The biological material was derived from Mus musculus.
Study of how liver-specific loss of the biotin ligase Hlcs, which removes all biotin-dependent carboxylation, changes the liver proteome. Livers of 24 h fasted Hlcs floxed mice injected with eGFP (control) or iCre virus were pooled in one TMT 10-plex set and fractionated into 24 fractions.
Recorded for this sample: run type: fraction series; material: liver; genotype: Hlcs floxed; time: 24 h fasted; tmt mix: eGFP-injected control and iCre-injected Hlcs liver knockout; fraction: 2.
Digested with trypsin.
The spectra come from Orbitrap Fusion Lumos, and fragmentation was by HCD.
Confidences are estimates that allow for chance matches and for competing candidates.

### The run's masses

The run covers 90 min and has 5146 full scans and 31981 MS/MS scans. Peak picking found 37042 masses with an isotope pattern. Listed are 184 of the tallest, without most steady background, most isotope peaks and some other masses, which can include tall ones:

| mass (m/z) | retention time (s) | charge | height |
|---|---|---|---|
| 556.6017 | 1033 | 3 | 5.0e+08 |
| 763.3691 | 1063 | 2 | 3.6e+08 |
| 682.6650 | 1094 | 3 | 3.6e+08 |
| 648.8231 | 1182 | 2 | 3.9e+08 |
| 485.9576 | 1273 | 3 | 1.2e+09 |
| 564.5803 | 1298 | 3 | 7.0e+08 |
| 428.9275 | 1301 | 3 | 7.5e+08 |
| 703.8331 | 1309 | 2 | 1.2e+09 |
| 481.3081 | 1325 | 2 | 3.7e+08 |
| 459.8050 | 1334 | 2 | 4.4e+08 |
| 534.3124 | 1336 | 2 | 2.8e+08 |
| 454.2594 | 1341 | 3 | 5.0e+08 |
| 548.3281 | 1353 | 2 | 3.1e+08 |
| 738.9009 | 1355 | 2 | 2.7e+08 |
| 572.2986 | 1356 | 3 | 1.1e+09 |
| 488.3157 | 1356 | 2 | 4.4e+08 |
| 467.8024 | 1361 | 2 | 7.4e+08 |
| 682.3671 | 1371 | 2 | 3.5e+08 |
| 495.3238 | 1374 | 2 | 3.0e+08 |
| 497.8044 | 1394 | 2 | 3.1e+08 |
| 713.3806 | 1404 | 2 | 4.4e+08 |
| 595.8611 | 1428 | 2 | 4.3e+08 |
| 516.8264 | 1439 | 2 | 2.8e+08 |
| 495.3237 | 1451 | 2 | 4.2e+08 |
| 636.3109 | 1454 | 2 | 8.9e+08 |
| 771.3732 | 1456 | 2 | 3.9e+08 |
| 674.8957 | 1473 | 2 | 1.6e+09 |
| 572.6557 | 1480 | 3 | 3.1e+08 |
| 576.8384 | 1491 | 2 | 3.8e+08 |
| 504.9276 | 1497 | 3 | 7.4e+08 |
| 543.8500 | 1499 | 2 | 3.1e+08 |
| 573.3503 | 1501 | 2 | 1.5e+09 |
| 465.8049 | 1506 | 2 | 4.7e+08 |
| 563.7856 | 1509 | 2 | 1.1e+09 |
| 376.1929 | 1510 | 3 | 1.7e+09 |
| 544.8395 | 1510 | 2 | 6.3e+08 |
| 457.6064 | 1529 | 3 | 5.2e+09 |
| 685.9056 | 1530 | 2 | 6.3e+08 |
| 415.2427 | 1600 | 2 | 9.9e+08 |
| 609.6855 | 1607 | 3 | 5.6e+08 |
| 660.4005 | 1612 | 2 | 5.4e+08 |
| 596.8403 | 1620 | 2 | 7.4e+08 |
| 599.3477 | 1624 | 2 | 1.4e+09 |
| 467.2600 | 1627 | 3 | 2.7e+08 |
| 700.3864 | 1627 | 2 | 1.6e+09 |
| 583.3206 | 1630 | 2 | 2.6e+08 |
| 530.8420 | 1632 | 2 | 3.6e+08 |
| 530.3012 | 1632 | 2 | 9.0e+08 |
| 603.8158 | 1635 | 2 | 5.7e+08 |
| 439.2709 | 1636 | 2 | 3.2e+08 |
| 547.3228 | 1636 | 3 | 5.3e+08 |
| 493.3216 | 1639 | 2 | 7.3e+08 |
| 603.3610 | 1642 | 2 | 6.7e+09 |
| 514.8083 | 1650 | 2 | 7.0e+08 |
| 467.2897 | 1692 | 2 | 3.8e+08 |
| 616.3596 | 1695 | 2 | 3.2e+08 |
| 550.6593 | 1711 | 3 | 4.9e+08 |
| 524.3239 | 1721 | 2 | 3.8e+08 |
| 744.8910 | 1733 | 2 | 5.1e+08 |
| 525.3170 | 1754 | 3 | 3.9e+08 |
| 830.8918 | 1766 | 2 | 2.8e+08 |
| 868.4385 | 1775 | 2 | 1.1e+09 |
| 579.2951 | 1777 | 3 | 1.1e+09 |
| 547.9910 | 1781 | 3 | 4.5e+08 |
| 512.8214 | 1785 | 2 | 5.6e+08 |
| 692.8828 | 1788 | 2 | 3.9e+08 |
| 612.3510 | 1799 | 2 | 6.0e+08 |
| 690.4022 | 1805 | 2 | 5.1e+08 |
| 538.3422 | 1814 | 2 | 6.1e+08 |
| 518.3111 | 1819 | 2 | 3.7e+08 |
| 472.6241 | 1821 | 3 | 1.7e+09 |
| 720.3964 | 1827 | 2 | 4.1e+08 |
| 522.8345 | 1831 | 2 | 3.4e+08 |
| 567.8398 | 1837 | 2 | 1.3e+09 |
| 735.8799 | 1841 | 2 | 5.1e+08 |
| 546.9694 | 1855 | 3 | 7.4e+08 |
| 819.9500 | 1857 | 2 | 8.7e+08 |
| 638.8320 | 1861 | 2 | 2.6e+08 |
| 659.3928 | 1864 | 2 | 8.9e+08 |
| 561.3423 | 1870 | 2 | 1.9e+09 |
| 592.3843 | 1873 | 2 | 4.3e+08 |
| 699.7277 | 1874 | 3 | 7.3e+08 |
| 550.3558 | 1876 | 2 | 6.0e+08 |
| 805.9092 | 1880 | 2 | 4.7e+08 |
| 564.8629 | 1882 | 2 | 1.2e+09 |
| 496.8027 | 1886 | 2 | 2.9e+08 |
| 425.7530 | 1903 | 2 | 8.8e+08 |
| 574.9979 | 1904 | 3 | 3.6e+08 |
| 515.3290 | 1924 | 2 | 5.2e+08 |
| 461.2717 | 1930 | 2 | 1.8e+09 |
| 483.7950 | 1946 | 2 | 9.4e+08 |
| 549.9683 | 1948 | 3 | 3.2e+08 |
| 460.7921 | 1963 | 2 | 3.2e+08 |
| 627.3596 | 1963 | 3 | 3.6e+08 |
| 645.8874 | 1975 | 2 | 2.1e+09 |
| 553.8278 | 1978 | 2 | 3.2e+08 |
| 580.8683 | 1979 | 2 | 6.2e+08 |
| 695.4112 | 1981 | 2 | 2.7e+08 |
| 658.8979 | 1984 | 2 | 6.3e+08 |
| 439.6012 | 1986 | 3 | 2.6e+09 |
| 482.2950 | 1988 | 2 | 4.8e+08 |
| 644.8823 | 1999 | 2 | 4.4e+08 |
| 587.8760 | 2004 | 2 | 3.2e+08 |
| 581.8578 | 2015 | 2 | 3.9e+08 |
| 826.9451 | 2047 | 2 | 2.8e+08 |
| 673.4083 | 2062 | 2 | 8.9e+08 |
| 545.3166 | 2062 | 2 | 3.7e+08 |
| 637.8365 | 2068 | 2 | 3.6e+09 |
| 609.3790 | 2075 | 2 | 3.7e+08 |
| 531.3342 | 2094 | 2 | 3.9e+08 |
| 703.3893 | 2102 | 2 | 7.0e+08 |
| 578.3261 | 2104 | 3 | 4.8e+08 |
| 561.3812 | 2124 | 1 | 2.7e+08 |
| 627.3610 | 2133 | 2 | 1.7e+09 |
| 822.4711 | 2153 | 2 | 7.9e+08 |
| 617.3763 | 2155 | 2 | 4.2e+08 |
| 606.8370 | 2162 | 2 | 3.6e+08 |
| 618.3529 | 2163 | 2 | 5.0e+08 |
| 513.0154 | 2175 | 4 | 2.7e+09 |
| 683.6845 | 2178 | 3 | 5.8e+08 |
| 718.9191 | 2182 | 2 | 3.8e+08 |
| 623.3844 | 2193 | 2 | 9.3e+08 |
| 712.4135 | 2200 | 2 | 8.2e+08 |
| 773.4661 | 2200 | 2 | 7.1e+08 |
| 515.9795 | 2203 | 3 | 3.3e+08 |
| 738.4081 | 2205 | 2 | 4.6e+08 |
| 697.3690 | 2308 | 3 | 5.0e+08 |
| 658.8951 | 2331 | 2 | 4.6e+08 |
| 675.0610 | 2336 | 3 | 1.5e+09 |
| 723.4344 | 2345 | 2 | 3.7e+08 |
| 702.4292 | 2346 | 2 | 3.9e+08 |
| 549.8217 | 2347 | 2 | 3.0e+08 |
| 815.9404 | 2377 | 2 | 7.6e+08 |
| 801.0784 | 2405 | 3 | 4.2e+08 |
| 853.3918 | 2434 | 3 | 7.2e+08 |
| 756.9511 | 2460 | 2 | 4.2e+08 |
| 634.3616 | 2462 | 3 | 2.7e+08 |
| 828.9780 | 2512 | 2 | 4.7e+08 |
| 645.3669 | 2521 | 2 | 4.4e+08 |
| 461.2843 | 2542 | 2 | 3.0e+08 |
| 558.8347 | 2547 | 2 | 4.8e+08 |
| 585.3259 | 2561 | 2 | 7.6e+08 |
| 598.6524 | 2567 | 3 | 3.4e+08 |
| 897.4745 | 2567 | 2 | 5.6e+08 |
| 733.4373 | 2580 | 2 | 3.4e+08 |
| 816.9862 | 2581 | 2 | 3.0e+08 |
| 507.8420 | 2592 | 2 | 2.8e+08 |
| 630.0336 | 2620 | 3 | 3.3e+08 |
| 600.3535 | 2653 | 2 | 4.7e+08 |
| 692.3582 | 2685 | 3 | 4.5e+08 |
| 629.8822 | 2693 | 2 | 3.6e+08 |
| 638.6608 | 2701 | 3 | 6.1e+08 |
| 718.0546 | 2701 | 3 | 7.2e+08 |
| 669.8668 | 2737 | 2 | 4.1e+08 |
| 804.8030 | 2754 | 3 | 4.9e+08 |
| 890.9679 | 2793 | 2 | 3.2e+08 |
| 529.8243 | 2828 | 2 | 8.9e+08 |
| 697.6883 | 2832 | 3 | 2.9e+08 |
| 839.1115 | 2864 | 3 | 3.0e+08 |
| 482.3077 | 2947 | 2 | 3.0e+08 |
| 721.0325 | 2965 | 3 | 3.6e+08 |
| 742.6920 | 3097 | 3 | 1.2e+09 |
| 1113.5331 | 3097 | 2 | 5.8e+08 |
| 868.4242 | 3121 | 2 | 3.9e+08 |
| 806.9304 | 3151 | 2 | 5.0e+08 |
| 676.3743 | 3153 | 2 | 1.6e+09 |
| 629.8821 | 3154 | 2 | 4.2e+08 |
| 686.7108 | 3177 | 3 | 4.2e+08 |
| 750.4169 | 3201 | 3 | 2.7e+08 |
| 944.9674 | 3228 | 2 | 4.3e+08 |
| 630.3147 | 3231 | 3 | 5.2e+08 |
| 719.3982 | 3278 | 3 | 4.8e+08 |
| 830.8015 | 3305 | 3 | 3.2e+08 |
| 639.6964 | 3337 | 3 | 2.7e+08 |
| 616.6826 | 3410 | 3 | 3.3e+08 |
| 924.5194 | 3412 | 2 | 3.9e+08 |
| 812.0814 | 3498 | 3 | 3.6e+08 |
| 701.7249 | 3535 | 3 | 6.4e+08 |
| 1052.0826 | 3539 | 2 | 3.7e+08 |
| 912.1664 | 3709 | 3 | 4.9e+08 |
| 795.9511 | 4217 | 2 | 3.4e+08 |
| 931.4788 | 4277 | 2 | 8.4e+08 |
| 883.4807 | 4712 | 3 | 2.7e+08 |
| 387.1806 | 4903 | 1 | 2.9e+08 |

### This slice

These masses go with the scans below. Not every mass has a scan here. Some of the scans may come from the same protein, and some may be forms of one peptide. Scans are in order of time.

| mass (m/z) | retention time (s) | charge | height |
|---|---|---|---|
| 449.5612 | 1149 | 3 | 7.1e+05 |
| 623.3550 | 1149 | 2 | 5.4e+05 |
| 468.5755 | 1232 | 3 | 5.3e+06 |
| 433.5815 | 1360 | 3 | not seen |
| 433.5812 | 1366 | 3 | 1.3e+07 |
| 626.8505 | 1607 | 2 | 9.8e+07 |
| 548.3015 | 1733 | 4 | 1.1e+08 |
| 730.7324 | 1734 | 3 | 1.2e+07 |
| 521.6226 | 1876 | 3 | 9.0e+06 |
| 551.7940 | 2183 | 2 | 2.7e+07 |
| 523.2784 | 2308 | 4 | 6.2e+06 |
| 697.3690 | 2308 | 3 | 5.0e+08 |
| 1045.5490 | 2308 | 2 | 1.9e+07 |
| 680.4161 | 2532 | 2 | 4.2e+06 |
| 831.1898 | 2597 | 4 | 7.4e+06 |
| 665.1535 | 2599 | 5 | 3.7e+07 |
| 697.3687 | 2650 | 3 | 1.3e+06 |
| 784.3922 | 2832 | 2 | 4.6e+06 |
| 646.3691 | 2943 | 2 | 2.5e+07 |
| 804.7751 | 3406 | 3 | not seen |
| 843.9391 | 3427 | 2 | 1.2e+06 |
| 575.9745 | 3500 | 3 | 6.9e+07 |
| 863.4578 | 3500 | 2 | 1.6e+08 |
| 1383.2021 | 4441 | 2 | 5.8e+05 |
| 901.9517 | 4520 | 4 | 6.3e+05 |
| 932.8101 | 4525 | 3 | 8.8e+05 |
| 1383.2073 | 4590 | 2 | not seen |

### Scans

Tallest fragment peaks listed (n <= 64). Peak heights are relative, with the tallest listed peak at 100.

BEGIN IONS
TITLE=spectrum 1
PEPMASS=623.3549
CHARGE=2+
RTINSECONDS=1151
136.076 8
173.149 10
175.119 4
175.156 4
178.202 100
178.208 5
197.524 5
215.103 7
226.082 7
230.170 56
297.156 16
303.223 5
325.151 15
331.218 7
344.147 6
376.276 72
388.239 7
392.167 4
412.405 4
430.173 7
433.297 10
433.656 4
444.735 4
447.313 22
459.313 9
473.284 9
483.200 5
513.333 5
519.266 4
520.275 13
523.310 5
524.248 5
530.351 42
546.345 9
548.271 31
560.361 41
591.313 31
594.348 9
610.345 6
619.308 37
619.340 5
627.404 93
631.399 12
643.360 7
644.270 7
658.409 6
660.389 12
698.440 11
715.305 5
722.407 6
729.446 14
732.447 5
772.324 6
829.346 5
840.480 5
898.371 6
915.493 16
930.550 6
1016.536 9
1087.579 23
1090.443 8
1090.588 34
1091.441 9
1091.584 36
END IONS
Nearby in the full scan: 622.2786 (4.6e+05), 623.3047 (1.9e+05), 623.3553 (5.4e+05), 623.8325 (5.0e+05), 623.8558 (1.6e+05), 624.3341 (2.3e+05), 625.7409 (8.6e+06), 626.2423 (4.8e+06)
Peak labels: y1 (376.276), y2 (433.297), y3 (530.351), y4 (627.404), y5 (698.440), y7 (915.493), b1 (331.218), b2 (388.239), b3 (548.271), b4 (619.308), a1 (303.223), a3 (520.275), a4 (591.313), cleaved tag (230.170)
Hits: {"[TMT6plex]-TGC[Carbamidomethyl]APPGK[TMT6plex]": "99%"}
Protein: Glycine N-methyltransferase (Gnmt, Q9QXF8)

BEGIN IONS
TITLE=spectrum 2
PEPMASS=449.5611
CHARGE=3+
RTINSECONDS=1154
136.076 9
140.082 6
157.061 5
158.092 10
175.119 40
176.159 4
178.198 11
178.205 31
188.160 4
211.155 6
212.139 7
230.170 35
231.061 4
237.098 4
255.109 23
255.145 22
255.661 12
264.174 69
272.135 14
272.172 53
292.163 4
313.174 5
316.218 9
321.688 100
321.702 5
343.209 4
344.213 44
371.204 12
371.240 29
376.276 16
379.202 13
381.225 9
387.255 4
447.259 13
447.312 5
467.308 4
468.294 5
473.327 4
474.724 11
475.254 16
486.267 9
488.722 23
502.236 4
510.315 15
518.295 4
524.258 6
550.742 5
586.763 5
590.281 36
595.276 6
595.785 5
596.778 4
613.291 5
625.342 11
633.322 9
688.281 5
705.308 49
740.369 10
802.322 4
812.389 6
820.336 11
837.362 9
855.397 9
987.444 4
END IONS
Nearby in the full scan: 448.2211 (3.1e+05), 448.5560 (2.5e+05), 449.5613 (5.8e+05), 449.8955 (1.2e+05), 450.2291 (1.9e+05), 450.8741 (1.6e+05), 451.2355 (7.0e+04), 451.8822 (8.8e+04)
Peak labels: y1 (175.119), y2 (272.172), y3 (371.240), y4++ (264.174), y5++ (321.688), y6++ (379.202), y8++ (502.236), b1 (344.213), b2 (475.254), b3 (590.281), b4 (705.308), b5 (820.336), b6++ (488.722), y1-NH3 (158.092), y2-NH3 (255.145), y4-NH3 (510.315), y4-NH3++ (255.661), y5-NH3 (625.342), y5-NH3++ (313.174), y6-NH3 (740.369), y7-NH3 (855.397), b4-NH3 (688.281), b5-H2O (802.322), a1 (316.218), a2 (447.259), DD internal (231.061), DR internal (272.135), DRV internal (371.204), cleaved tag (230.170)
Hits: {"[TMT6plex]-NMDDDRVPR": "99%"}
Protein: Eukaryotic translation initiation factor 3 subunit A (Eif3a, P23116)

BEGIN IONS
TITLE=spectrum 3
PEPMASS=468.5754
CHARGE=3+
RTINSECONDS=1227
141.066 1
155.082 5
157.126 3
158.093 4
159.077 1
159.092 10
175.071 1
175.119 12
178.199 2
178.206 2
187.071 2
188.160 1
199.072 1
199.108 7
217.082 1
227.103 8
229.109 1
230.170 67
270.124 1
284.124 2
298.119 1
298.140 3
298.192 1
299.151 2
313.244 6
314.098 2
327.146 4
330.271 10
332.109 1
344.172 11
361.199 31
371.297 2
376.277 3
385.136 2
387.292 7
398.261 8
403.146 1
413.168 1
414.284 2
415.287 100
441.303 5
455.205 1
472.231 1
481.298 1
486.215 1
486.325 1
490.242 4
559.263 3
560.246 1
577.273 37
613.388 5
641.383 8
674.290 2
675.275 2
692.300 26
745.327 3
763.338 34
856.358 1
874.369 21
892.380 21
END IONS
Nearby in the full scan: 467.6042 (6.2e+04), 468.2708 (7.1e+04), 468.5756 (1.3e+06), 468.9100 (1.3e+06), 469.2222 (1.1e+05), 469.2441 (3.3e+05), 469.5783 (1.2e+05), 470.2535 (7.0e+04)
Peak labels: y1 (175.119), y2 (361.199), y3 (490.242), y4 (577.273), y5 (692.300), y6 (763.338), y7 (892.380), b2 (415.287), b4 (641.383), y1-NH3 (158.093), y2-NH3 (344.172), y3-H2O (472.231), y4-H2O (559.263), y4-NH3 (560.246), y5-H2O (674.290), y5-NH3 (675.275), y6-H2O (745.327), y7-H2O (874.369), y8-H2O++ (486.215), b2-NH3 (398.261), a1 (330.271), a2 (387.292), a4 (613.388), GP internal (155.082), AD-CO internal (159.077), AD internal (187.071), SE-H2O internal (199.072), PE-CO internal (199.108), SE internal (217.082), PE internal (227.103), GPE internal (284.124), PEA internal (298.140), DSE-H2O internal (314.098), DSE internal (332.109), EADS internal (403.146), PEAD internal (413.168), immonium W (159.092), cleaved tag (230.170)
Hits: {"K[TMT6plex]GPEADSEWR": "55%", "[TMT6plex]-KGPEADSEWR": "40%"}
Protein: Eukaryotic translation initiation factor 3 subunit A (Eif3a, P23116)

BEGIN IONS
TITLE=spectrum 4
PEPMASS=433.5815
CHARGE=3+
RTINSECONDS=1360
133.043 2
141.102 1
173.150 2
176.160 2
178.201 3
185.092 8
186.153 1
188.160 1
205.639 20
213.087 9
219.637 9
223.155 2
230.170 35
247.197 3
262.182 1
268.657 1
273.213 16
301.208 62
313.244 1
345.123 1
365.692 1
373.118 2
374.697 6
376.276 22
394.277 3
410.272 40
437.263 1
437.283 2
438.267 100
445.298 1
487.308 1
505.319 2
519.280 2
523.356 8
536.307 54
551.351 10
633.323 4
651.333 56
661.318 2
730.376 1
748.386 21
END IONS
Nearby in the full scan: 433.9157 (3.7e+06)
Peak labels: y1 (376.276), y2 (536.307), y2++ (268.657), y3 (651.333), y4 (748.386), y4++ (374.697), b1 (301.208), b2 (438.267), b2++ (219.637), b3 (551.351), y2-NH3 (519.280), y3-H2O (633.323), y4-H2O (730.376), y4-H2O++ (365.692), a1 (273.213), a2 (410.272), a3 (523.356), PD-CO internal (185.092), PD internal (213.087), PDC[Carbamidomethyl] internal (373.118), immonium C(cam) (133.043), cleaved tag (230.170)
Hits: {"[TMT6plex]-AHLPDC[Carbamidomethyl]K[TMT6plex]": "99%"}
Protein: Glycine N-methyltransferase (Gnmt, Q9QXF8)

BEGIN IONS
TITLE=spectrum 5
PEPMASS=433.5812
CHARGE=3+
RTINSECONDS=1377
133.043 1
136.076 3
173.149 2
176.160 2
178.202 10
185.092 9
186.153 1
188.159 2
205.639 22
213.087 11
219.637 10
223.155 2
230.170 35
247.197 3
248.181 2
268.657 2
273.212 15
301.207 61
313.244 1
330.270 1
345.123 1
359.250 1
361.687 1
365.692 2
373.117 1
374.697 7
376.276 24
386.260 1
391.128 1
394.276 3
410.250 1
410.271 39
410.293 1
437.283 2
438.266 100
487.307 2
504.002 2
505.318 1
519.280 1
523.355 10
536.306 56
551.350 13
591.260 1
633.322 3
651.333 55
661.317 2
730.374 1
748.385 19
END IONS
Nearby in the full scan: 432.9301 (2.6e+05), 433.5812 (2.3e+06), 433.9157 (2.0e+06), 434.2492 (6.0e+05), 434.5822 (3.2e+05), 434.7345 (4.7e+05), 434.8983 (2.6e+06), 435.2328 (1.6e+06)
The same precursor as scan 4 and at about the same time. The peaks in common include that scan's b2++, b3, y1, y2, y2++, y3, y4 and y4++.
Peak labels: y1 (376.276), y2 (536.306), y2++ (268.657), y3 (651.333), y4 (748.385), y4++ (374.697), b1 (301.207), b2 (438.266), b2++ (219.637), b3 (551.350), y1-NH3 (359.250), y2-NH3 (519.280), y3-H2O (633.322), y4-H2O (730.374), y4-H2O++ (365.692), a1 (273.212), a2 (410.271), a3 (523.355), PD-CO internal (185.092), PD internal (213.087), PDC[Carbamidomethyl] internal (373.117), immonium C(cam) (133.043), cleaved tag (230.170)
Hits: {"[TMT6plex]-AHLPDC[Carbamidomethyl]K[TMT6plex]": "99%"}
Protein: Glycine N-methyltransferase (Gnmt, Q9QXF8)

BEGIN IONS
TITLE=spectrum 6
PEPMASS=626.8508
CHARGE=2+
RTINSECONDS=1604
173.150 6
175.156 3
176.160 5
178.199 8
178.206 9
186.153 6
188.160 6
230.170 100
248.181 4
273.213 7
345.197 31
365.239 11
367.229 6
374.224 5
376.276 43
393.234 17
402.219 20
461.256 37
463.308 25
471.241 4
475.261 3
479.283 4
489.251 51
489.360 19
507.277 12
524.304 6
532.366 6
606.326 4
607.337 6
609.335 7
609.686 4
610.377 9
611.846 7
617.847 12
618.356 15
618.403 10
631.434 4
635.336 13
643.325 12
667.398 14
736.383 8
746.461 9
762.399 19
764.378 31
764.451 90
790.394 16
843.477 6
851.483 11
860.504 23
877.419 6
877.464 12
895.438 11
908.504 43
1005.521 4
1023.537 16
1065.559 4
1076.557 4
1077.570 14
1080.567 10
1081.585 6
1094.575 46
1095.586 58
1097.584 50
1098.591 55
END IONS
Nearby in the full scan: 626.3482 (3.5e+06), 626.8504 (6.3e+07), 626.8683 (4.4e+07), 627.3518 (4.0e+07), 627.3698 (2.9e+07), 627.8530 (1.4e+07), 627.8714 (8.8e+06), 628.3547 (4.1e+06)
Peak labels: y1 (376.276), y2 (463.308), y3 (610.377), y4 (667.398), y5 (764.451), y6 (851.483), y7 (908.504), b1 (345.197), b2 (402.219), b3 (489.251), b5 (643.325), b6 (790.394), b7 (877.419), b3-H2O (471.241), a2 (374.224), a3 (461.256), a6 (762.399), parent-H2O++ (617.847), cleaved tag (230.170)
Hits: {"[TMT6plex]-DGSPGFSK[TMT6plex]": "99%"}
Protein: Glycine N-methyltransferase (Gnmt, Q9QXF8)

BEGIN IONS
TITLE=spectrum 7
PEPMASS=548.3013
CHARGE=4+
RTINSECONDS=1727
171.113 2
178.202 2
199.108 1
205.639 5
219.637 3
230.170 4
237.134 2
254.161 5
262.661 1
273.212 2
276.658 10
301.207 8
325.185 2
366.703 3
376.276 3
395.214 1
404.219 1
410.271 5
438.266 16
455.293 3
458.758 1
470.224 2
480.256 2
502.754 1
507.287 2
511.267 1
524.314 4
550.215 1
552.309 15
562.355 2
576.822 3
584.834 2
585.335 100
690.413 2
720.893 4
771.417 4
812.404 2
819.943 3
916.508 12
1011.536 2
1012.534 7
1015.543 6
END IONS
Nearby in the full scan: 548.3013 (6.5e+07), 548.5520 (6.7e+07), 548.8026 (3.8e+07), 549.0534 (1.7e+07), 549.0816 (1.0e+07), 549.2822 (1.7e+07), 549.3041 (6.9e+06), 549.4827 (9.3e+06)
Peak labels: y1 (376.276), y2 (562.355), y3 (690.413), y5 (916.508), y5++ (458.758), y7++ (585.335), y10++ (720.893), y11++ (771.417), y12++ (819.943), b1 (301.207), b2 (438.266), b2++ (219.637), b3 (552.309), b3++ (276.658), b4++ (325.185), b6++ (404.219), b8++ (511.267), y7-NH3++ (576.822), b5-H2O++ (366.703), b6-H2O++ (395.214), b8-NH3++ (502.754), a1 (273.212), a2 (410.271), a3 (524.314), PT-CO internal (171.113), PT internal (199.108), PR internal (254.161), PTGVD internal (470.224), PRPE internal (480.256), cleaved tag (230.170)
Hits: {"[TMT6plex]-AHNPTGVDPRPEQWK[TMT6plex]": "99%"}
Protein: Aspartate aminotransferase, mitochondrial (Got2, P05202)

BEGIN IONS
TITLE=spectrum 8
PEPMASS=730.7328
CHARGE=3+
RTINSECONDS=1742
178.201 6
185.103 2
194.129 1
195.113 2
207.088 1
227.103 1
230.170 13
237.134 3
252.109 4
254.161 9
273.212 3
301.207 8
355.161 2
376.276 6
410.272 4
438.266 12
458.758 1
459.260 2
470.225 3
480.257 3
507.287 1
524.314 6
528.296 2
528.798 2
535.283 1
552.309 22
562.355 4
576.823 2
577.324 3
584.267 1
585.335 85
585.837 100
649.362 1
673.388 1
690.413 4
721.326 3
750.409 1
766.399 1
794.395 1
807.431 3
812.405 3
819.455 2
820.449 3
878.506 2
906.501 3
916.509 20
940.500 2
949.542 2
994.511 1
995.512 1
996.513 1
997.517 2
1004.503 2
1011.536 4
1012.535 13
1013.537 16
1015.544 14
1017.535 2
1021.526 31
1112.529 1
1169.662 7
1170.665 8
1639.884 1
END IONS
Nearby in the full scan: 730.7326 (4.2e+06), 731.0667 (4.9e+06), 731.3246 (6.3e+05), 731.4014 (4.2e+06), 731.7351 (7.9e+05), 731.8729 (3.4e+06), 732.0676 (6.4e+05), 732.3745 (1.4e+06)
Same neutral mass as scan 7, in a different charge state and at about the same time. Shared peaks include scan 7's b2, b3, y1, y2, y3, y5, y5++ and y7++.
Peak labels: y1 (376.276), y2 (562.355), y3 (690.413), y4 (819.455), y5 (916.509), y5++ (458.758), y7 (1169.662), y7++ (585.335), b1 (301.207), b2 (438.266), b3 (552.309), b4 (649.362), b5 (750.409), b6 (807.431), b7 (906.501), b8 (1021.526), y3-NH3 (673.388), y6-NH3++ (528.296), y7-NH3++ (576.823), b3-NH3 (535.283), b8-NH3 (1004.503), a1 (273.212), a2 (410.272), a3 (524.314), a7 (878.506), PE internal (227.103), HN internal (252.109), PR internal (254.161), PEQ internal (355.161), PTGVD internal (470.225), PRPE internal (480.257), PRPEQW internal (794.395), cleaved tag (230.170), y5++ M+1 (459.260), y6-NH3++ M+1 (528.798), y7++ M+1 (585.837), y7 M+1 (1170.665)
Hits: {"[TMT6plex]-AHNPTGVDPRPEQWK[TMT6plex]": "99%"}
Protein: Aspartate aminotransferase, mitochondrial (Got2, P05202)

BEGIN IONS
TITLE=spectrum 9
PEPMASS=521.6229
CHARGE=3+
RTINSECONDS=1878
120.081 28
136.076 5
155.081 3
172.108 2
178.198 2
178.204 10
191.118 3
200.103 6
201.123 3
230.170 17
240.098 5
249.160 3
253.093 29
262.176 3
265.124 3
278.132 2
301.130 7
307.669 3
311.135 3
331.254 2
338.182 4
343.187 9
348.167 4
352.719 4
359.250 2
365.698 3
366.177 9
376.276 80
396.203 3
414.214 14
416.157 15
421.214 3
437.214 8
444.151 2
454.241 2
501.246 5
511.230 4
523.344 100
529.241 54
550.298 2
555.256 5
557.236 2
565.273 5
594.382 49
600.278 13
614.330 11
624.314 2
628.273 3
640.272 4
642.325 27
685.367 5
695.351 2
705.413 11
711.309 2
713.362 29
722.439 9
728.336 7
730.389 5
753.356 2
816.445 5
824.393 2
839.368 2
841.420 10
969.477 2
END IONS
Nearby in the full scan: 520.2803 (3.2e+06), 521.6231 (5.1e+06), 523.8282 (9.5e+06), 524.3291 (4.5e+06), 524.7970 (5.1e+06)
Peak labels: y1 (376.276), y2 (523.344), y2++ (262.176), y3 (594.382), y4 (722.439), b3 (414.214), b4 (529.241), b4++ (265.124), b5 (642.325), b6 (713.362), b7 (841.420), b7++ (421.214), b8 (969.477), y1-NH3 (359.250), y4-NH3 (705.413), b3-H2O (396.203), b4-H2O (511.230), b5-H2O (624.314), b6-H2O (695.351), b7-NH3 (824.393), a2 (249.160), a4 (501.246), a5 (614.330), a6 (685.367), AQ-CO internal (172.108), AQ internal (200.103), HD internal (253.093), YH internal (301.130), HDI internal (366.177), YHD internal (416.157), HDIA internal (437.214), immonium F (120.081), immonium Y (136.076), cleaved tag (230.170)
Hits: {"LYHDIAQQAFK[TMT6plex]": "99%"}
Protein: Eukaryotic translation initiation factor 3 subunit A (Eif3a, P23116)

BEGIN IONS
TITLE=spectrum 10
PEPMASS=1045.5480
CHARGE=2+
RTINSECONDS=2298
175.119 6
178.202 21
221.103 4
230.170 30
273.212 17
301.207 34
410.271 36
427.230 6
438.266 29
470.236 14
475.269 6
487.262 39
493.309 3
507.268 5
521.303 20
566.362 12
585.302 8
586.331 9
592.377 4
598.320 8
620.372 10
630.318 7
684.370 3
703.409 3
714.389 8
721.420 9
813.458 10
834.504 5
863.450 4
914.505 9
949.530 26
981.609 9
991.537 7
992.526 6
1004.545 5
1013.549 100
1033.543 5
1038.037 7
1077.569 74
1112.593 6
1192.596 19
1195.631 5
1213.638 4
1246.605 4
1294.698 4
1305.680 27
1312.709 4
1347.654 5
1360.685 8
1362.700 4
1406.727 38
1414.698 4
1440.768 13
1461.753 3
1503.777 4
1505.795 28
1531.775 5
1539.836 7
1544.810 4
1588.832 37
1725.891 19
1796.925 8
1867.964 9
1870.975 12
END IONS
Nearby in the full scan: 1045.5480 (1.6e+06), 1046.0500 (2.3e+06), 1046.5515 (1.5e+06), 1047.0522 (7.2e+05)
Peak labels: y1 (175.119), y5 (487.262), y6 (586.331), y7 (714.389), y8 (813.458), y9 (914.505), y10 (1077.569), y11 (1192.596), y12 (1305.680), y13 (1406.727), y14 (1505.795), b1 (301.207), b2 (438.266), b3 (585.302), b4 (684.370), y5-NH3 (470.236), y15-CH4SO (1588.832), y16-CH4SO (1725.891), b3-CH4SO (521.303), b4-CH4SO (620.372), b5-CH4SO (721.420), b6-CH4SO (834.504), b7-CH4SO (949.530), b8-CH4SO (1112.593), b9-CH4SO (1213.638), b9-H2O++ (630.318), b10-CH4SO (1312.709), b11-CH4SO (1440.768), b12-CH4SO (1539.836), a1 (273.212), a2 (410.271), parent-CH4SO++ (1013.549), cleaved tag (230.170)
Hits: {"[TMT6plex]-AHM[Oxidation]VTLDYTVQVPGTGR": "99%"}
Protein: Glycine N-methyltransferase (Gnmt, Q9QXF8)

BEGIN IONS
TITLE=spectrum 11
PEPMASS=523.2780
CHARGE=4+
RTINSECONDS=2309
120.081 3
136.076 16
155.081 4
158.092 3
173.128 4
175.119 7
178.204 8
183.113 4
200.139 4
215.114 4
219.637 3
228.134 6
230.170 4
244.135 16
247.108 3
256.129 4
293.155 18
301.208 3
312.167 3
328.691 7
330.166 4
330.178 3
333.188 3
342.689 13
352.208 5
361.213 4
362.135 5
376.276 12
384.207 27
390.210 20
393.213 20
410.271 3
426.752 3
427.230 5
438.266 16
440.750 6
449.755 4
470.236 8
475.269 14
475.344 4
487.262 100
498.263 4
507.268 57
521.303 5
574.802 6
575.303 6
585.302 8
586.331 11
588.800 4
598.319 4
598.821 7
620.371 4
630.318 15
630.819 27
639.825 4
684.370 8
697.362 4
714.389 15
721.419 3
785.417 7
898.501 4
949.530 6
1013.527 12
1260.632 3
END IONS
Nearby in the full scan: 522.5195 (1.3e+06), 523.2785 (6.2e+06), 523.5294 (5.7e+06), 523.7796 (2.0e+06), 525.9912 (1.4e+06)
Same neutral mass as scan 10, in a different charge state and at about the same time. Recurring here: scan 10's b1, b2, b3, b4, y1, y5, y6 and y7.
Peak labels: y1 (175.119), y3 (333.188), y4 (390.210), y5 (487.262), y5++ (244.135), y6 (586.331), y7 (714.389), b1 (301.208), b2 (438.266), b2++ (219.637), b3 (585.302), b3++ (293.155), b4 (684.370), b4++ (342.689), b5 (785.417), b5++ (393.213), b6 (898.501), b6++ (449.755), b7 (1013.527), b7++ (507.268), b8++ (588.800), y1-NH3 (158.092), y2-NH3 (215.114), y5-NH3 (470.236), y7-NH3 (697.362), b3-CH4SO (521.303), b4-CH4SO (620.371), b5-CH4SO (721.419), b5-H2O++ (384.207), b6-H2O++ (440.750), b7-CH4SO (949.530), b7-H2O++ (498.263), b9-H2O++ (630.318), a2 (410.271), PG internal (155.081), VQ-CO internal (200.139), VQ internal (228.134), PGT internal (256.129), TLD internal (330.166), immonium Y (136.076), cleaved tag (230.170)
Hits: {"[TMT6plex]-AHM[Oxidation]VTLDYTVQVPGTGR": "99%"}
Protein: Glycine N-methyltransferase (Gnmt, Q9QXF8)

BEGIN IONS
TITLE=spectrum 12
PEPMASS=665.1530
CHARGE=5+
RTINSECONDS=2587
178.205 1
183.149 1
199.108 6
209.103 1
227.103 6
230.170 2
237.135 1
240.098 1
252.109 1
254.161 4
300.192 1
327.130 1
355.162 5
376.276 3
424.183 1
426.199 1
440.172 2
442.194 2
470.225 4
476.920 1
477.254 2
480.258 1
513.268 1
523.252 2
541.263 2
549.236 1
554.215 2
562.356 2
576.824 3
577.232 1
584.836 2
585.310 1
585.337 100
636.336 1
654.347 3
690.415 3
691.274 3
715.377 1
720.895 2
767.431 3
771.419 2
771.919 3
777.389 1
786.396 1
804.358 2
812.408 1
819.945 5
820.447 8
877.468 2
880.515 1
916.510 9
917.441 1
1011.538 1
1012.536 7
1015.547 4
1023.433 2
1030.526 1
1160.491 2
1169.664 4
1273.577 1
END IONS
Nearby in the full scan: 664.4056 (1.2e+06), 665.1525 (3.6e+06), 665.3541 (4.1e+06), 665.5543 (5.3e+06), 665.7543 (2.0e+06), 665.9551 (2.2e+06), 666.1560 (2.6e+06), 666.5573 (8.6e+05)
Against scan 8, the neutral mass is about 1131.55 Da heavier. The peaks in common include scan 8's y1, y2, y3, y5, y7 and y7++.
Peak labels: y1 (376.276), y2 (562.356), y3 (690.415), y5 (916.510), y7 (1169.664), y7++ (585.337), y10++ (720.895), y11++ (771.419), y12++ (819.945), b6 (654.347), b7 (767.431), b8 (880.515), y7-NH3++ (576.824), b6-H2O (636.336), a2 (183.149), PT internal (199.108), HA internal (209.103), PE internal (227.103), HN internal (252.109), PR internal (254.161), SVL internal (300.192), PEQ internal (355.162), HAC[Carbamidomethyl]A internal (440.172), PEQS internal (442.194), PTGVD internal (470.225), PRPE internal (480.258), PEQSV internal (541.263), cleaved tag (230.170), y11++ M+1 (771.919), y12++ M+1 (820.447)
Hits: {"IPEQSVLLLHAC[Carbamidomethyl]AHNPTGVDPRPEQWK[TMT6plex]": "90%"}
Protein: Aspartate aminotransferase, mitochondrial (Got2, P05202)

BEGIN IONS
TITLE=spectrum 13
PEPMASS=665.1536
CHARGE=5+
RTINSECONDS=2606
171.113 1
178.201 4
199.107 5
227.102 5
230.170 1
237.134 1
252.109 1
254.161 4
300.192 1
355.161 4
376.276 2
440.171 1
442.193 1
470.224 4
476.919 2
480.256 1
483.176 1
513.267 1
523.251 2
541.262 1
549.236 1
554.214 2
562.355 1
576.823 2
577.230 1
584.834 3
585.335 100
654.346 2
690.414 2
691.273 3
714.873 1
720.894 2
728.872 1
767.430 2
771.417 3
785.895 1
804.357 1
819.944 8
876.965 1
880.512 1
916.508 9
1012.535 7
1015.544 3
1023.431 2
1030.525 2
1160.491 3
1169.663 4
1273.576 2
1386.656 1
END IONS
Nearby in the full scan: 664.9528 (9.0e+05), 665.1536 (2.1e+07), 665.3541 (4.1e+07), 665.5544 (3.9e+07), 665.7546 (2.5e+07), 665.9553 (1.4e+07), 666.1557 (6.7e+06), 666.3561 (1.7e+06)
Same precursor as scan 12 and at about the same time. Recurring here: scan 12's y2, y3, y5, y7, y7++, y10++, y11++ and y12++.
Peak labels: y1 (376.276), y2 (562.355), y3 (690.414), y5 (916.508), y7 (1169.663), y7++ (585.335), y10++ (720.894), y11++ (771.417), y12++ (819.944), y13++ (876.965), b6 (654.346), b7 (767.430), b8 (880.512), y7-NH3++ (576.823), PT-CO internal (171.113), PT internal (199.107), PE internal (227.102), HN internal (252.109), PR internal (254.161), SVL internal (300.192), PEQ internal (355.161), HAC[Carbamidomethyl]A internal (440.171), PEQS internal (442.193), PTGVD internal (470.224), PRPE internal (480.256), C[Carbamidomethyl]AHN internal (483.176), PEQSV internal (541.262), cleaved tag (230.170)
Hits: {"IPEQSVLLLHAC[Carbamidomethyl]AHNPTGVDPRPEQWK[TMT6plex]": "90%"}
Protein: Aspartate aminotransferase, mitochondrial (Got2, P05202)

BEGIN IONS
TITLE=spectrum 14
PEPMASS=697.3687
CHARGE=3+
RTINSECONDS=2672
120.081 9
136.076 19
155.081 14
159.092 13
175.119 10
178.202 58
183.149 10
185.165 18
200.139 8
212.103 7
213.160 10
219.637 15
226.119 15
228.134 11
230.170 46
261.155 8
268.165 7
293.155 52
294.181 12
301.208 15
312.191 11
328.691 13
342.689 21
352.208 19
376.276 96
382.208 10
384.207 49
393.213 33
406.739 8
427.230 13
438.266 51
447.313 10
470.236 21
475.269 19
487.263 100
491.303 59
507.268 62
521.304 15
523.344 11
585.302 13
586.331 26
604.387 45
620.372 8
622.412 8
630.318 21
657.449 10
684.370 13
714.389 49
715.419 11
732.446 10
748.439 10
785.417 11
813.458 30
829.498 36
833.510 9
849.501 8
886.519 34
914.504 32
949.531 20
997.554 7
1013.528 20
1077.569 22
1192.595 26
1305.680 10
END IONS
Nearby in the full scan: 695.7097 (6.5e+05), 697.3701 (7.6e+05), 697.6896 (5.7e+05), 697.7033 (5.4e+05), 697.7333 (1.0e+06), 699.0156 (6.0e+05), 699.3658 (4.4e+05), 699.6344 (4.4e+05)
The same neutral mass as scan 11, in a different charge state, but 6 min later. Shared peaks include scan 11's b5, b5++, b7, b7++, y1, y5, y6 and y7.
Peak labels: y1 (175.119), y5 (487.263), y6 (586.331), y7 (714.389), y8 (813.458), y9 (914.504), y10 (1077.569), y11 (1192.595), y12 (1305.680), b1 (301.208), b2 (438.266), b2++ (219.637), b3 (585.302), b3++ (293.155), b4 (684.370), b4++ (342.689), b5 (785.417), b5++ (393.213), b7 (1013.528), b7++ (507.268), y5-NH3 (470.236), b3-CH4SO (521.304), b4-CH4SO (620.372), b5-H2O++ (384.207), b7-CH4SO (949.531), b9-H2O++ (630.318), PG internal (155.081), VQ-CO internal (200.139), VQ internal (228.134), QVPG internal (382.208), immonium Y (136.076), cleaved tag (230.170)
Hits: {"[TMT6plex]-AHM[Oxidation]VTLDYTVQVPGTGR": "99%"}
Protein: Glycine N-methyltransferase (Gnmt, Q9QXF8)

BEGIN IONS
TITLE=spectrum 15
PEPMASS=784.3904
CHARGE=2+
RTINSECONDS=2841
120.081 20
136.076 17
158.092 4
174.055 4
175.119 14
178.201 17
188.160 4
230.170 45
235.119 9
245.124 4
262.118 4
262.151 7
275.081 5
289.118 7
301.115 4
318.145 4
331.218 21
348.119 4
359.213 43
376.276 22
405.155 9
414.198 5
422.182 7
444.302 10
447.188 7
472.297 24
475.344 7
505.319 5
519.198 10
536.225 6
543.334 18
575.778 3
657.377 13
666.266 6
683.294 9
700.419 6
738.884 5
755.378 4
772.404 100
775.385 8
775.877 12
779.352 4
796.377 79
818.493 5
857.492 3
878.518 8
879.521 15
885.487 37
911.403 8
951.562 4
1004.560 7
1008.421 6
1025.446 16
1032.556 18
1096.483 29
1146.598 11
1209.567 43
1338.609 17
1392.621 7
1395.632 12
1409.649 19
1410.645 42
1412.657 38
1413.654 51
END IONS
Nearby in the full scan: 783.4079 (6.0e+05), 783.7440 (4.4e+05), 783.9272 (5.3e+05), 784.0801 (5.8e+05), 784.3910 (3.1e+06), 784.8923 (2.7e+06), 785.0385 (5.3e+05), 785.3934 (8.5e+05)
Peak labels: y1 (175.119), y2 (262.151), y3 (422.182), y4 (536.225), y5 (683.294), y6 (796.377), y7 (911.403), y8 (1025.446), y9 (1096.483), y10 (1209.567), b1 (359.213), b2 (472.297), b3 (543.334), b4 (657.377), b5 (772.404), b6 (885.487), b7 (1032.556), b8 (1146.598), y1-NH3 (158.092), y2-NH3 (245.124), y3-NH3 (405.155), y4-NH3 (519.198), y5-NH3 (666.266), y6-NH3 (779.352), y8-NH3 (1008.421), b5-NH3 (755.378), a1 (331.218), a2 (444.302), a6 (857.492), a7 (1004.560), parent-H2O++ (775.385), parent-NH3++ (775.877), FN internal (262.118), NC[Carbamidomethyl] internal (275.081), AND internal (301.115), LAND internal (414.198), immonium F (120.081), cleaved tag (230.170)
Hits: {"[TMT6plex]-ELANDLFNC[Carbamidomethyl]SR": "99%"}
Protein: Uridine phosphorylase 2 (Upp2, Q8CGR7)

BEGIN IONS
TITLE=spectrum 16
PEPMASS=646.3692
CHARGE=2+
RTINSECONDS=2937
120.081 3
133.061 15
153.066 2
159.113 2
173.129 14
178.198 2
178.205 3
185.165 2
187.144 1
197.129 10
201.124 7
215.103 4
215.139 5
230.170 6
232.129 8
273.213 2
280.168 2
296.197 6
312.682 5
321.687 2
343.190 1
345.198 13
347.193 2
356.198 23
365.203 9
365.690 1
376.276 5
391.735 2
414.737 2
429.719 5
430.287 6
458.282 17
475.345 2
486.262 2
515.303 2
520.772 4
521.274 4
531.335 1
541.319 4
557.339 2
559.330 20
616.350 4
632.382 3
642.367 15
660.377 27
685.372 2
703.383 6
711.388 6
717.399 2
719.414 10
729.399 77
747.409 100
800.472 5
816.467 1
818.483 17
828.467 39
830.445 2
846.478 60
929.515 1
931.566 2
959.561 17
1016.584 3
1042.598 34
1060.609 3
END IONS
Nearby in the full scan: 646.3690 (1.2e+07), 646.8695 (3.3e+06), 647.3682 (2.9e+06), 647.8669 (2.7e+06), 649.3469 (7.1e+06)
Peak labels: y1 (133.061), y2 (232.129), b1 (345.198), b2 (458.282), b3 (559.330), b4 (660.377), b5 (747.409), b6 (846.478), b7 (959.561), b8 (1060.609), y2-NH3 (215.103), b3-H2O (541.319), b4-H2O (642.367), b5-H2O (729.399), b6-H2O (828.467), b8-H2O (1042.598), a2 (430.287), a3 (531.335), a4 (632.382), a5 (719.414), a6 (818.483), a7 (931.566), TV-CO internal (173.129), IT-CO internal (187.144), IT-H2O internal (197.129), TV internal (201.124), IT internal (215.139), cleaved tag (230.170)
Hits: {"[TMT6plex]-DITTSVLTVN": "99%"}
Protein: Glycine N-methyltransferase (Gnmt, Q9QXF8)

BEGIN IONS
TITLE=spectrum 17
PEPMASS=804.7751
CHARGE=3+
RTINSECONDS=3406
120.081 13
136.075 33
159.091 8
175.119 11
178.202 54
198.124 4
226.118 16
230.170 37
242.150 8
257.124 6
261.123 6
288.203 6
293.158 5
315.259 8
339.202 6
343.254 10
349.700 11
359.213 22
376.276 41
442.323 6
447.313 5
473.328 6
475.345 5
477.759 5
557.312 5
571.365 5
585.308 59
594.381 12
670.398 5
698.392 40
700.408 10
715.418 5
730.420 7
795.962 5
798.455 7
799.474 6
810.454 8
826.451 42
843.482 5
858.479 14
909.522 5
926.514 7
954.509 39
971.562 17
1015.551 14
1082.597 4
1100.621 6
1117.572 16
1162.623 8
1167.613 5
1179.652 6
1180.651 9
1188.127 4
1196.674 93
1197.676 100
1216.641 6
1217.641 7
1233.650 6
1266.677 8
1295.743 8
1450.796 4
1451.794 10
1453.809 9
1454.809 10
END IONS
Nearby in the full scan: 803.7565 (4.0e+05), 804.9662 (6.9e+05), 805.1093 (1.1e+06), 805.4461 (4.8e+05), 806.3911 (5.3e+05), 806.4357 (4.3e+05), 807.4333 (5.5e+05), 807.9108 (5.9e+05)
Peak labels: y1 (175.119), y2 (288.203), y6 (730.420), y7 (858.479), y8 (971.562), y10 (1196.674), y11 (1295.743), b1 (359.213), b3 (585.308), b4 (698.392), b5 (826.451), b6 (954.509), b7 (1117.572), b8 (1216.641), y9-NH3 (1082.597), y10-NH3 (1179.652), a3 (557.312), a4 (670.398), a5 (798.455), a6 (926.514), PQ-CO internal (198.124), PQ internal (226.118), LQ internal (242.150), QQ internal (257.124), PQL internal (339.202), immonium Y (136.075), cleaved tag (230.170), y10-NH3 M+1 (1180.651), y10 M+1 (1197.676), b8 M+1 (1217.641)
Hits: {"[TMT6plex]-EPELQQYVPQLQNNTILR": "99%"}
Protein: Eukaryotic translation initiation factor 3 subunit A (Eif3a, P23116)

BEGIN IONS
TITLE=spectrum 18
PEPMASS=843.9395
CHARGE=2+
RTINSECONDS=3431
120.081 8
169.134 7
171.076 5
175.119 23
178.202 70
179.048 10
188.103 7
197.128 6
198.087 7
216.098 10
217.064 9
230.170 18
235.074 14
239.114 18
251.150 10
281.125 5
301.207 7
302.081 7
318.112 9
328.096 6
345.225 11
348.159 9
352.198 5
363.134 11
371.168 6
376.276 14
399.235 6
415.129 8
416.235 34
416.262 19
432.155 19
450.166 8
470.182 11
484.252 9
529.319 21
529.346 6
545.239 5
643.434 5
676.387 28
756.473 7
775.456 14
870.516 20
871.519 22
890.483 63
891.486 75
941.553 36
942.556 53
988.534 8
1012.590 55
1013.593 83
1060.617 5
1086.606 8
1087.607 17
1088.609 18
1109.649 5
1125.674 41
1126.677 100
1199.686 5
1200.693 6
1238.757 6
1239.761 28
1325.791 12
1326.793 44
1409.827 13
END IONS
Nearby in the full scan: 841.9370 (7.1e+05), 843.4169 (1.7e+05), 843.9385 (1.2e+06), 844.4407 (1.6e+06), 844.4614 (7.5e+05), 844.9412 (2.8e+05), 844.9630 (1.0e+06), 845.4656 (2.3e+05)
Peak labels: y1 (179.048), b1 (301.207), b2 (416.235), b3 (529.319), b4 (676.387), b5 (775.456), b6 (890.483), b8 (1086.606), b9 (1199.686), y4-H2O (470.182), immonium F (120.081), cleaved tag (230.170), b9 M+1 (1200.693)
Hits: {"[TMT6plex]-ADIFVDPVLHTAC[Carbamidomethyl]": "99%"}
Protein: Golgi apparatus protein 1 (Glg1, Q61543)

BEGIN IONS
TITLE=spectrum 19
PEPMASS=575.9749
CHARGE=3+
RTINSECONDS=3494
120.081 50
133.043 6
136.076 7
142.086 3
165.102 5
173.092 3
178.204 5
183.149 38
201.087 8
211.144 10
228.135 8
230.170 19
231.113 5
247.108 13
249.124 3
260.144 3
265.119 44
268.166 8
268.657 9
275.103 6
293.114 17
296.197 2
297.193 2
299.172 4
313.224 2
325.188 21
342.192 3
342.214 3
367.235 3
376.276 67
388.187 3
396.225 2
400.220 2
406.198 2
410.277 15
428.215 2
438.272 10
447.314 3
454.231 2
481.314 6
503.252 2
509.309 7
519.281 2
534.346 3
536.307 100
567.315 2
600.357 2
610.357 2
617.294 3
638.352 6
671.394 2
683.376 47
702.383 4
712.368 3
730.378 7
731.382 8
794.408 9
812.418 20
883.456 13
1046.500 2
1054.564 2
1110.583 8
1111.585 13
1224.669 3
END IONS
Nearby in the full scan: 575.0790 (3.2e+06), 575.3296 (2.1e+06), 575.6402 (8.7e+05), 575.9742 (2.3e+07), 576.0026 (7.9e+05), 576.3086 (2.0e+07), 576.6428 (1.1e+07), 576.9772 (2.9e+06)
Peak labels: y1 (376.276), y2 (536.307), y2++ (268.657), y3 (683.376), y3++ (342.192), y4 (812.418), y5 (883.456), y8 (1110.583), b2 (293.114), b3 (406.198), b4 (503.252), b7 (730.378), y2-NH3 (519.281), y2-NH3++ (260.144), y4-H2O (794.408), b2-H2O (275.103), b3-H2O (388.187), b7-H2O (712.368), a2 (265.119), a7 (702.383), AE-CO internal (173.092), LP-CO internal (183.149), AE internal (201.087), LP internal (211.144), IGG internal (228.135), PIG internal (268.166), GGLA internal (299.172), PIGG internal (325.188), PIGGL internal (438.272), PIGGLA internal (509.309), immonium F (120.081), immonium C(cam) (133.043), immonium Y (136.076), cleaved tag (230.170)
Hits: {"EYLPIGGLAEFC[Carbamidomethyl]K[TMT6plex]": "99%"}
Protein: Aspartate aminotransferase, mitochondrial (Got2, P05202)

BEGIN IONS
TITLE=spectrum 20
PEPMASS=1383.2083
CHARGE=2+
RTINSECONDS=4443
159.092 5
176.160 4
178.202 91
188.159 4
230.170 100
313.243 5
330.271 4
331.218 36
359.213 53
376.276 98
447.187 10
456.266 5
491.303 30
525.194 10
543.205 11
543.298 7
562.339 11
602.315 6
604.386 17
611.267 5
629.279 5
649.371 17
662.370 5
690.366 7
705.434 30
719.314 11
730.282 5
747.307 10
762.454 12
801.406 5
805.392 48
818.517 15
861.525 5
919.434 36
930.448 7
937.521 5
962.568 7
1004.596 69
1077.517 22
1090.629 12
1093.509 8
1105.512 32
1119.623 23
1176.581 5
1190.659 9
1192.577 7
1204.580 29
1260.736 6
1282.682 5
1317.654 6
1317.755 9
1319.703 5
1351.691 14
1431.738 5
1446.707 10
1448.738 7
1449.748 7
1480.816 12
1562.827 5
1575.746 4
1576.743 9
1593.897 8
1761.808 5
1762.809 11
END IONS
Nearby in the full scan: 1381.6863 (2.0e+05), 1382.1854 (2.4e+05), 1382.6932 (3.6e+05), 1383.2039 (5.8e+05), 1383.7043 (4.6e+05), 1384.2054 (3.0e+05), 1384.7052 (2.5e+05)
Peak labels: y1 (376.276), y2 (491.303), y3 (604.386), y4 (705.434), y5 (818.517), y6 (1004.596), y7 (1119.623), y8 (1190.659), y9 (1319.703), y10 (1448.738), b1 (359.213), b2 (456.266), b3 (543.298), b4 (690.366), b5 (805.392), b6 (919.434), b7 (1105.512), b8 (1204.580), b9 (1317.654), b10 (1446.707), b11 (1575.746), b13 (1761.808), a1 (331.218), a4 (662.370), a7 (1077.517), a8 (1176.581), PSFD internal (447.187), PSFDNW internal (747.307), immonium W (159.092), cleaved tag (230.170), y10 M+1 (1449.748)
Hits: {"[TMT6plex]-EPSFDNWVIEEAN[Deamidated]WLTLDK[TMT6plex]": "99%"}
Protein: Glycine N-methyltransferase (Gnmt, Q9QXF8)

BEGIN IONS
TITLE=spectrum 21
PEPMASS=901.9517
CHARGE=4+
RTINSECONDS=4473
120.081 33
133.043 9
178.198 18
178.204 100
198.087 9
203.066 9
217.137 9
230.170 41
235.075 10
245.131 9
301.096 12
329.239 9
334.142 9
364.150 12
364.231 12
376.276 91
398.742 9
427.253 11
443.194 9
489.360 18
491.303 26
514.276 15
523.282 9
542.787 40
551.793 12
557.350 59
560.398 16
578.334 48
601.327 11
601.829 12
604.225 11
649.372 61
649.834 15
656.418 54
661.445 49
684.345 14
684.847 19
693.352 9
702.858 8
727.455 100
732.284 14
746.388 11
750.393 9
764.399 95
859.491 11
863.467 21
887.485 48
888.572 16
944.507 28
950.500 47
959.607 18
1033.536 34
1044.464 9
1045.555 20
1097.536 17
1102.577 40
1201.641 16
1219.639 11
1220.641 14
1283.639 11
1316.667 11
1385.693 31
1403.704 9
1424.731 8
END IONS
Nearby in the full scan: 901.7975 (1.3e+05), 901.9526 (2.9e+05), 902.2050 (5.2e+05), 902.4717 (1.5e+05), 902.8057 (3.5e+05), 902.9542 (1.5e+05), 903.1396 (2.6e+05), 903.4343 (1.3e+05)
Peak labels: y1 (376.276), y2 (491.303), y3 (578.334), y4 (649.372), y5 (764.399), y6 (863.467), y7 (950.500), y8 (1097.536), y10 (1283.639), b1 (329.239), b3 (557.350), b4 (656.418), b5 (727.455), b6 (887.485), b7 (944.507), b8 (1045.555), b9 (1102.577), b10 (1201.641), b11 (1316.667), b12 (1403.704), y5-H2O (746.388), y8-CH4SO (1033.536), y10-CH4SO (1219.639), b12-H2O (1385.693), a6 (859.491), DS internal (203.066), IM-CO internal (217.137), M[Oxidation]S internal (235.075), IM internal (245.131), EGF internal (334.142), immonium F (120.081), immonium C(cam) (133.043), cleaved tag (230.170), y10-CH4SO M+1 (1220.641)
Hits: {"[TMT6plex]-VLDVAC[Carbamidomethyl]GTGVDSIMLVEEGFSVM[Oxidation]SVDASDK[TMT6plex]": "98%"}
Protein: Glycine N-methyltransferase (Gnmt, Q9QXF8)

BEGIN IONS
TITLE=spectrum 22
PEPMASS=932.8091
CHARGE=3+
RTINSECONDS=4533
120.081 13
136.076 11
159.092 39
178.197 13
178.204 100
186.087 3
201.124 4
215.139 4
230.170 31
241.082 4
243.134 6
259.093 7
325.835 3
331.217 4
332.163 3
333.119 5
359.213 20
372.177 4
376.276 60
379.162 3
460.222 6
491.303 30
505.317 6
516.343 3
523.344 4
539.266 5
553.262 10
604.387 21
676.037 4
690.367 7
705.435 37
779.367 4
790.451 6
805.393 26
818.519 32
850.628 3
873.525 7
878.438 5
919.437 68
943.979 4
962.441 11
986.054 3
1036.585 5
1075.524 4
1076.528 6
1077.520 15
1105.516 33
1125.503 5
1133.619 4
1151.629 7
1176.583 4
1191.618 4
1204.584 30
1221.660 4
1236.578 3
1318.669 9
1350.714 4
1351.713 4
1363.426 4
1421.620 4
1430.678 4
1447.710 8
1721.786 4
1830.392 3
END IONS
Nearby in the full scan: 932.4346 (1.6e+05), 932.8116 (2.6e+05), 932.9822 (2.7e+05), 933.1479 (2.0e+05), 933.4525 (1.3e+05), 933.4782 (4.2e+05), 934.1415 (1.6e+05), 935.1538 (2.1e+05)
Relative to scan 20, this peptide measures about 31.00 Da heavier. The peaks in common include scan 20's b6, b7, b8, y1, y2, y3, y4 and y5. Shifted by that mass: that scan's y8 to 1221.660, y9 to 1350.714.
Peak labels: y1 (376.276), y2 (491.303), y3 (604.387), y4 (705.435), y5 (818.519), y6 (1036.585), y8 (1221.660), y9 (1350.714), b1 (359.213), b4 (690.367), b5 (805.393), b6 (919.437), b7 (1105.516), b8 (1204.584), a1 (331.217), a7 (1077.520), a8 (1176.583), AN internal (186.087), LT internal (215.139), EE-H2O internal (241.082), IE internal (243.134), EE internal (259.093), W[Dioxidation]L internal (332.163), NW[Dioxidation] internal (333.119), IEE internal (372.177), immonium F (120.081), immonium W (159.092), cleaved tag (230.170), y9 M+1 (1351.713)
Hits: {"[TMT6plex]-EPSFDNWVIEEANW[Dioxidation]LTLDK[TMT6plex]": "90%"}
Protein: Glycine N-methyltransferase (Gnmt, Q9QXF8)

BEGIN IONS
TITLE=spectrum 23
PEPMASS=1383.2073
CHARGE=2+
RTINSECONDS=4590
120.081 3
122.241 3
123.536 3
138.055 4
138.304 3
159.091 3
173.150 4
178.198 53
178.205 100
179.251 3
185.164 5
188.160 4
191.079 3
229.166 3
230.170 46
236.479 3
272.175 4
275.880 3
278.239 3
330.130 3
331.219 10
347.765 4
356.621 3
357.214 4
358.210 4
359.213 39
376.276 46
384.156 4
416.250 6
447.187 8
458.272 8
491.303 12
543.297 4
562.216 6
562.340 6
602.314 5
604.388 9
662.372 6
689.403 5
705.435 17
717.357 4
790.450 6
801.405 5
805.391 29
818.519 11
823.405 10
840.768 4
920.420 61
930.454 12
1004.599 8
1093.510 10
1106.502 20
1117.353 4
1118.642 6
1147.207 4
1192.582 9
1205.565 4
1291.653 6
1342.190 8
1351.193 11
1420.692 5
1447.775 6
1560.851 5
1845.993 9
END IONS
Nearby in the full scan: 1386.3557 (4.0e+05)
The same precursor as scan 20, but 2 min later. A modification may sit on another residue here, which would move the fragments between the two sites. The peaks in common include that scan's b3, b5, y1, y2, y3, y4, y5 and y6.
Peak labels: y1 (376.276), y2 (491.303), y3 (604.388), y4 (705.435), y5 (818.519), y6 (1004.599), y7 (1118.642), y10 (1447.775), y11 (1560.851), y13 (1845.993), b1 (359.213), b3 (543.297), b5 (805.391), b6 (920.420), b7 (1106.502), b8 (1205.565), a1 (331.219), EEA internal (330.130), PSFD internal (447.187), PSFDN[Deamidated] internal (562.216), immonium F (120.081), immonium W (159.091), cleaved tag (230.170)
Hits: {"[TMT6plex]-EPSFDN[Deamidated]WVIEEANWLTLDK[TMT6plex]": "99%"}
Protein: Glycine N-methyltransferase (Gnmt, Q9QXF8)

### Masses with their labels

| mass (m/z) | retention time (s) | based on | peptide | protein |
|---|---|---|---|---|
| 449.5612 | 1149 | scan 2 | [TMT6plex]-NMDDDRVPR | Eif3a |
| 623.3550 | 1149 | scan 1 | [TMT6plex]-TGC[Carbamidomethyl]APPGK[TMT6plex] | Gnmt |
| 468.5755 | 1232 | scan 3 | K[TMT6plex]GPEADSEWR (site uncertain) | Eif3a |
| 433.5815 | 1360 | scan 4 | [TMT6plex]-AHLPDC[Carbamidomethyl]K[TMT6plex] | Gnmt |
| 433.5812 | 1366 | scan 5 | [TMT6plex]-AHLPDC[Carbamidomethyl]K[TMT6plex] | Gnmt |
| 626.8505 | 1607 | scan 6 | [TMT6plex]-DGSPGFSK[TMT6plex] | Gnmt |
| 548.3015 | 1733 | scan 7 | [TMT6plex]-AHNPTGVDPRPEQWK[TMT6plex] | Got2 |
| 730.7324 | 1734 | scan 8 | [TMT6plex]-AHNPTGVDPRPEQWK[TMT6plex] | Got2 |
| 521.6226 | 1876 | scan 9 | LYHDIAQQAFK[TMT6plex] | Eif3a |
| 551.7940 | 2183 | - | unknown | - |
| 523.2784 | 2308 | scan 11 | [TMT6plex]-AHM[Oxidation]VTLDYTVQVPGTGR | Gnmt |
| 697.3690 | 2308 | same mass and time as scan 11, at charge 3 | [TMT6plex]-AHM[Oxidation]VTLDYTVQVPGTGR | Gnmt |
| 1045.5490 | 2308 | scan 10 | [TMT6plex]-AHM[Oxidation]VTLDYTVQVPGTGR | Gnmt |
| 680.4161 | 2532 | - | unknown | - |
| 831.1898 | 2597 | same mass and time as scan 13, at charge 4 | IPEQSVLLLHAC[Carbamidomethyl]AHNPTGVDPRPEQWK[TMT6plex] | Got2 |
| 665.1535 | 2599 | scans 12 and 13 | IPEQSVLLLHAC[Carbamidomethyl]AHNPTGVDPRPEQWK[TMT6plex] | Got2 |
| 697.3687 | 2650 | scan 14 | [TMT6plex]-AHM[Oxidation]VTLDYTVQVPGTGR | Gnmt |
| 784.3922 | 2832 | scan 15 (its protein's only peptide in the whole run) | [TMT6plex]-ELANDLFNC[Carbamidomethyl]SR | Upp2 (rests on one peptide) |
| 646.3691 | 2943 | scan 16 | [TMT6plex]-DITTSVLTVN | Gnmt |
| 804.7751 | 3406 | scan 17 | [TMT6plex]-EPELQQYVPQLQNNTILR | Eif3a |
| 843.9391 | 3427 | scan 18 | [TMT6plex]-ADIFVDPVLHTAC[Carbamidomethyl] | Glg1 |
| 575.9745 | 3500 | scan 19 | EYLPIGGLAEFC[Carbamidomethyl]K[TMT6plex] | Got2 |
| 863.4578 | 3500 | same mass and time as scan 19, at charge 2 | EYLPIGGLAEFC[Carbamidomethyl]K[TMT6plex] | Got2 |
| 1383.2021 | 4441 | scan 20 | [TMT6plex]-EPSFDNWVIEEAN[Deamidated]WLTLDK[TMT6plex] | Gnmt |
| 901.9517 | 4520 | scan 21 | [TMT6plex]-VLDVAC[Carbamidomethyl]GTGVDSIMLVEEGFSVM[Oxidation]SVDASDK[TMT6plex] | Gnmt |
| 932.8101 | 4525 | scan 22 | [TMT6plex]-EPSFDNWVIEEANW[Dioxidation]LTLDK[TMT6plex] | Gnmt |
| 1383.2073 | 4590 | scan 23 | [TMT6plex]-EPSFDN[Deamidated]WVIEEANWLTLDK[TMT6plex] | Gnmt |

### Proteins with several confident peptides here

- Scans 1, 4, 5, 6, 10, 11, 14, 16, 20, 21, 22 and 23: 7 peptides of Glycine N-methyltransferase (Gnmt, Q9QXF8). These scans cover residues 61-90, 105-123, 142-148, 184-191, 202-211 and 214-238 of its 293 residues.
- Scans 2, 3, 9 and 17: 4 peptides of Eukaryotic translation initiation factor 3 subunit A (Eif3a, P23116). These scans cover residues 173-183, 421-438, 901-910 and 1112-1120 of its 1344 residues.
- Scans 7, 8, 12, 13 and 19: 3 peptides of Aspartate aminotransferase, mitochondrial (Got2, P05202). These scans cover residues 95-107 and 201-227 of its 430 residues.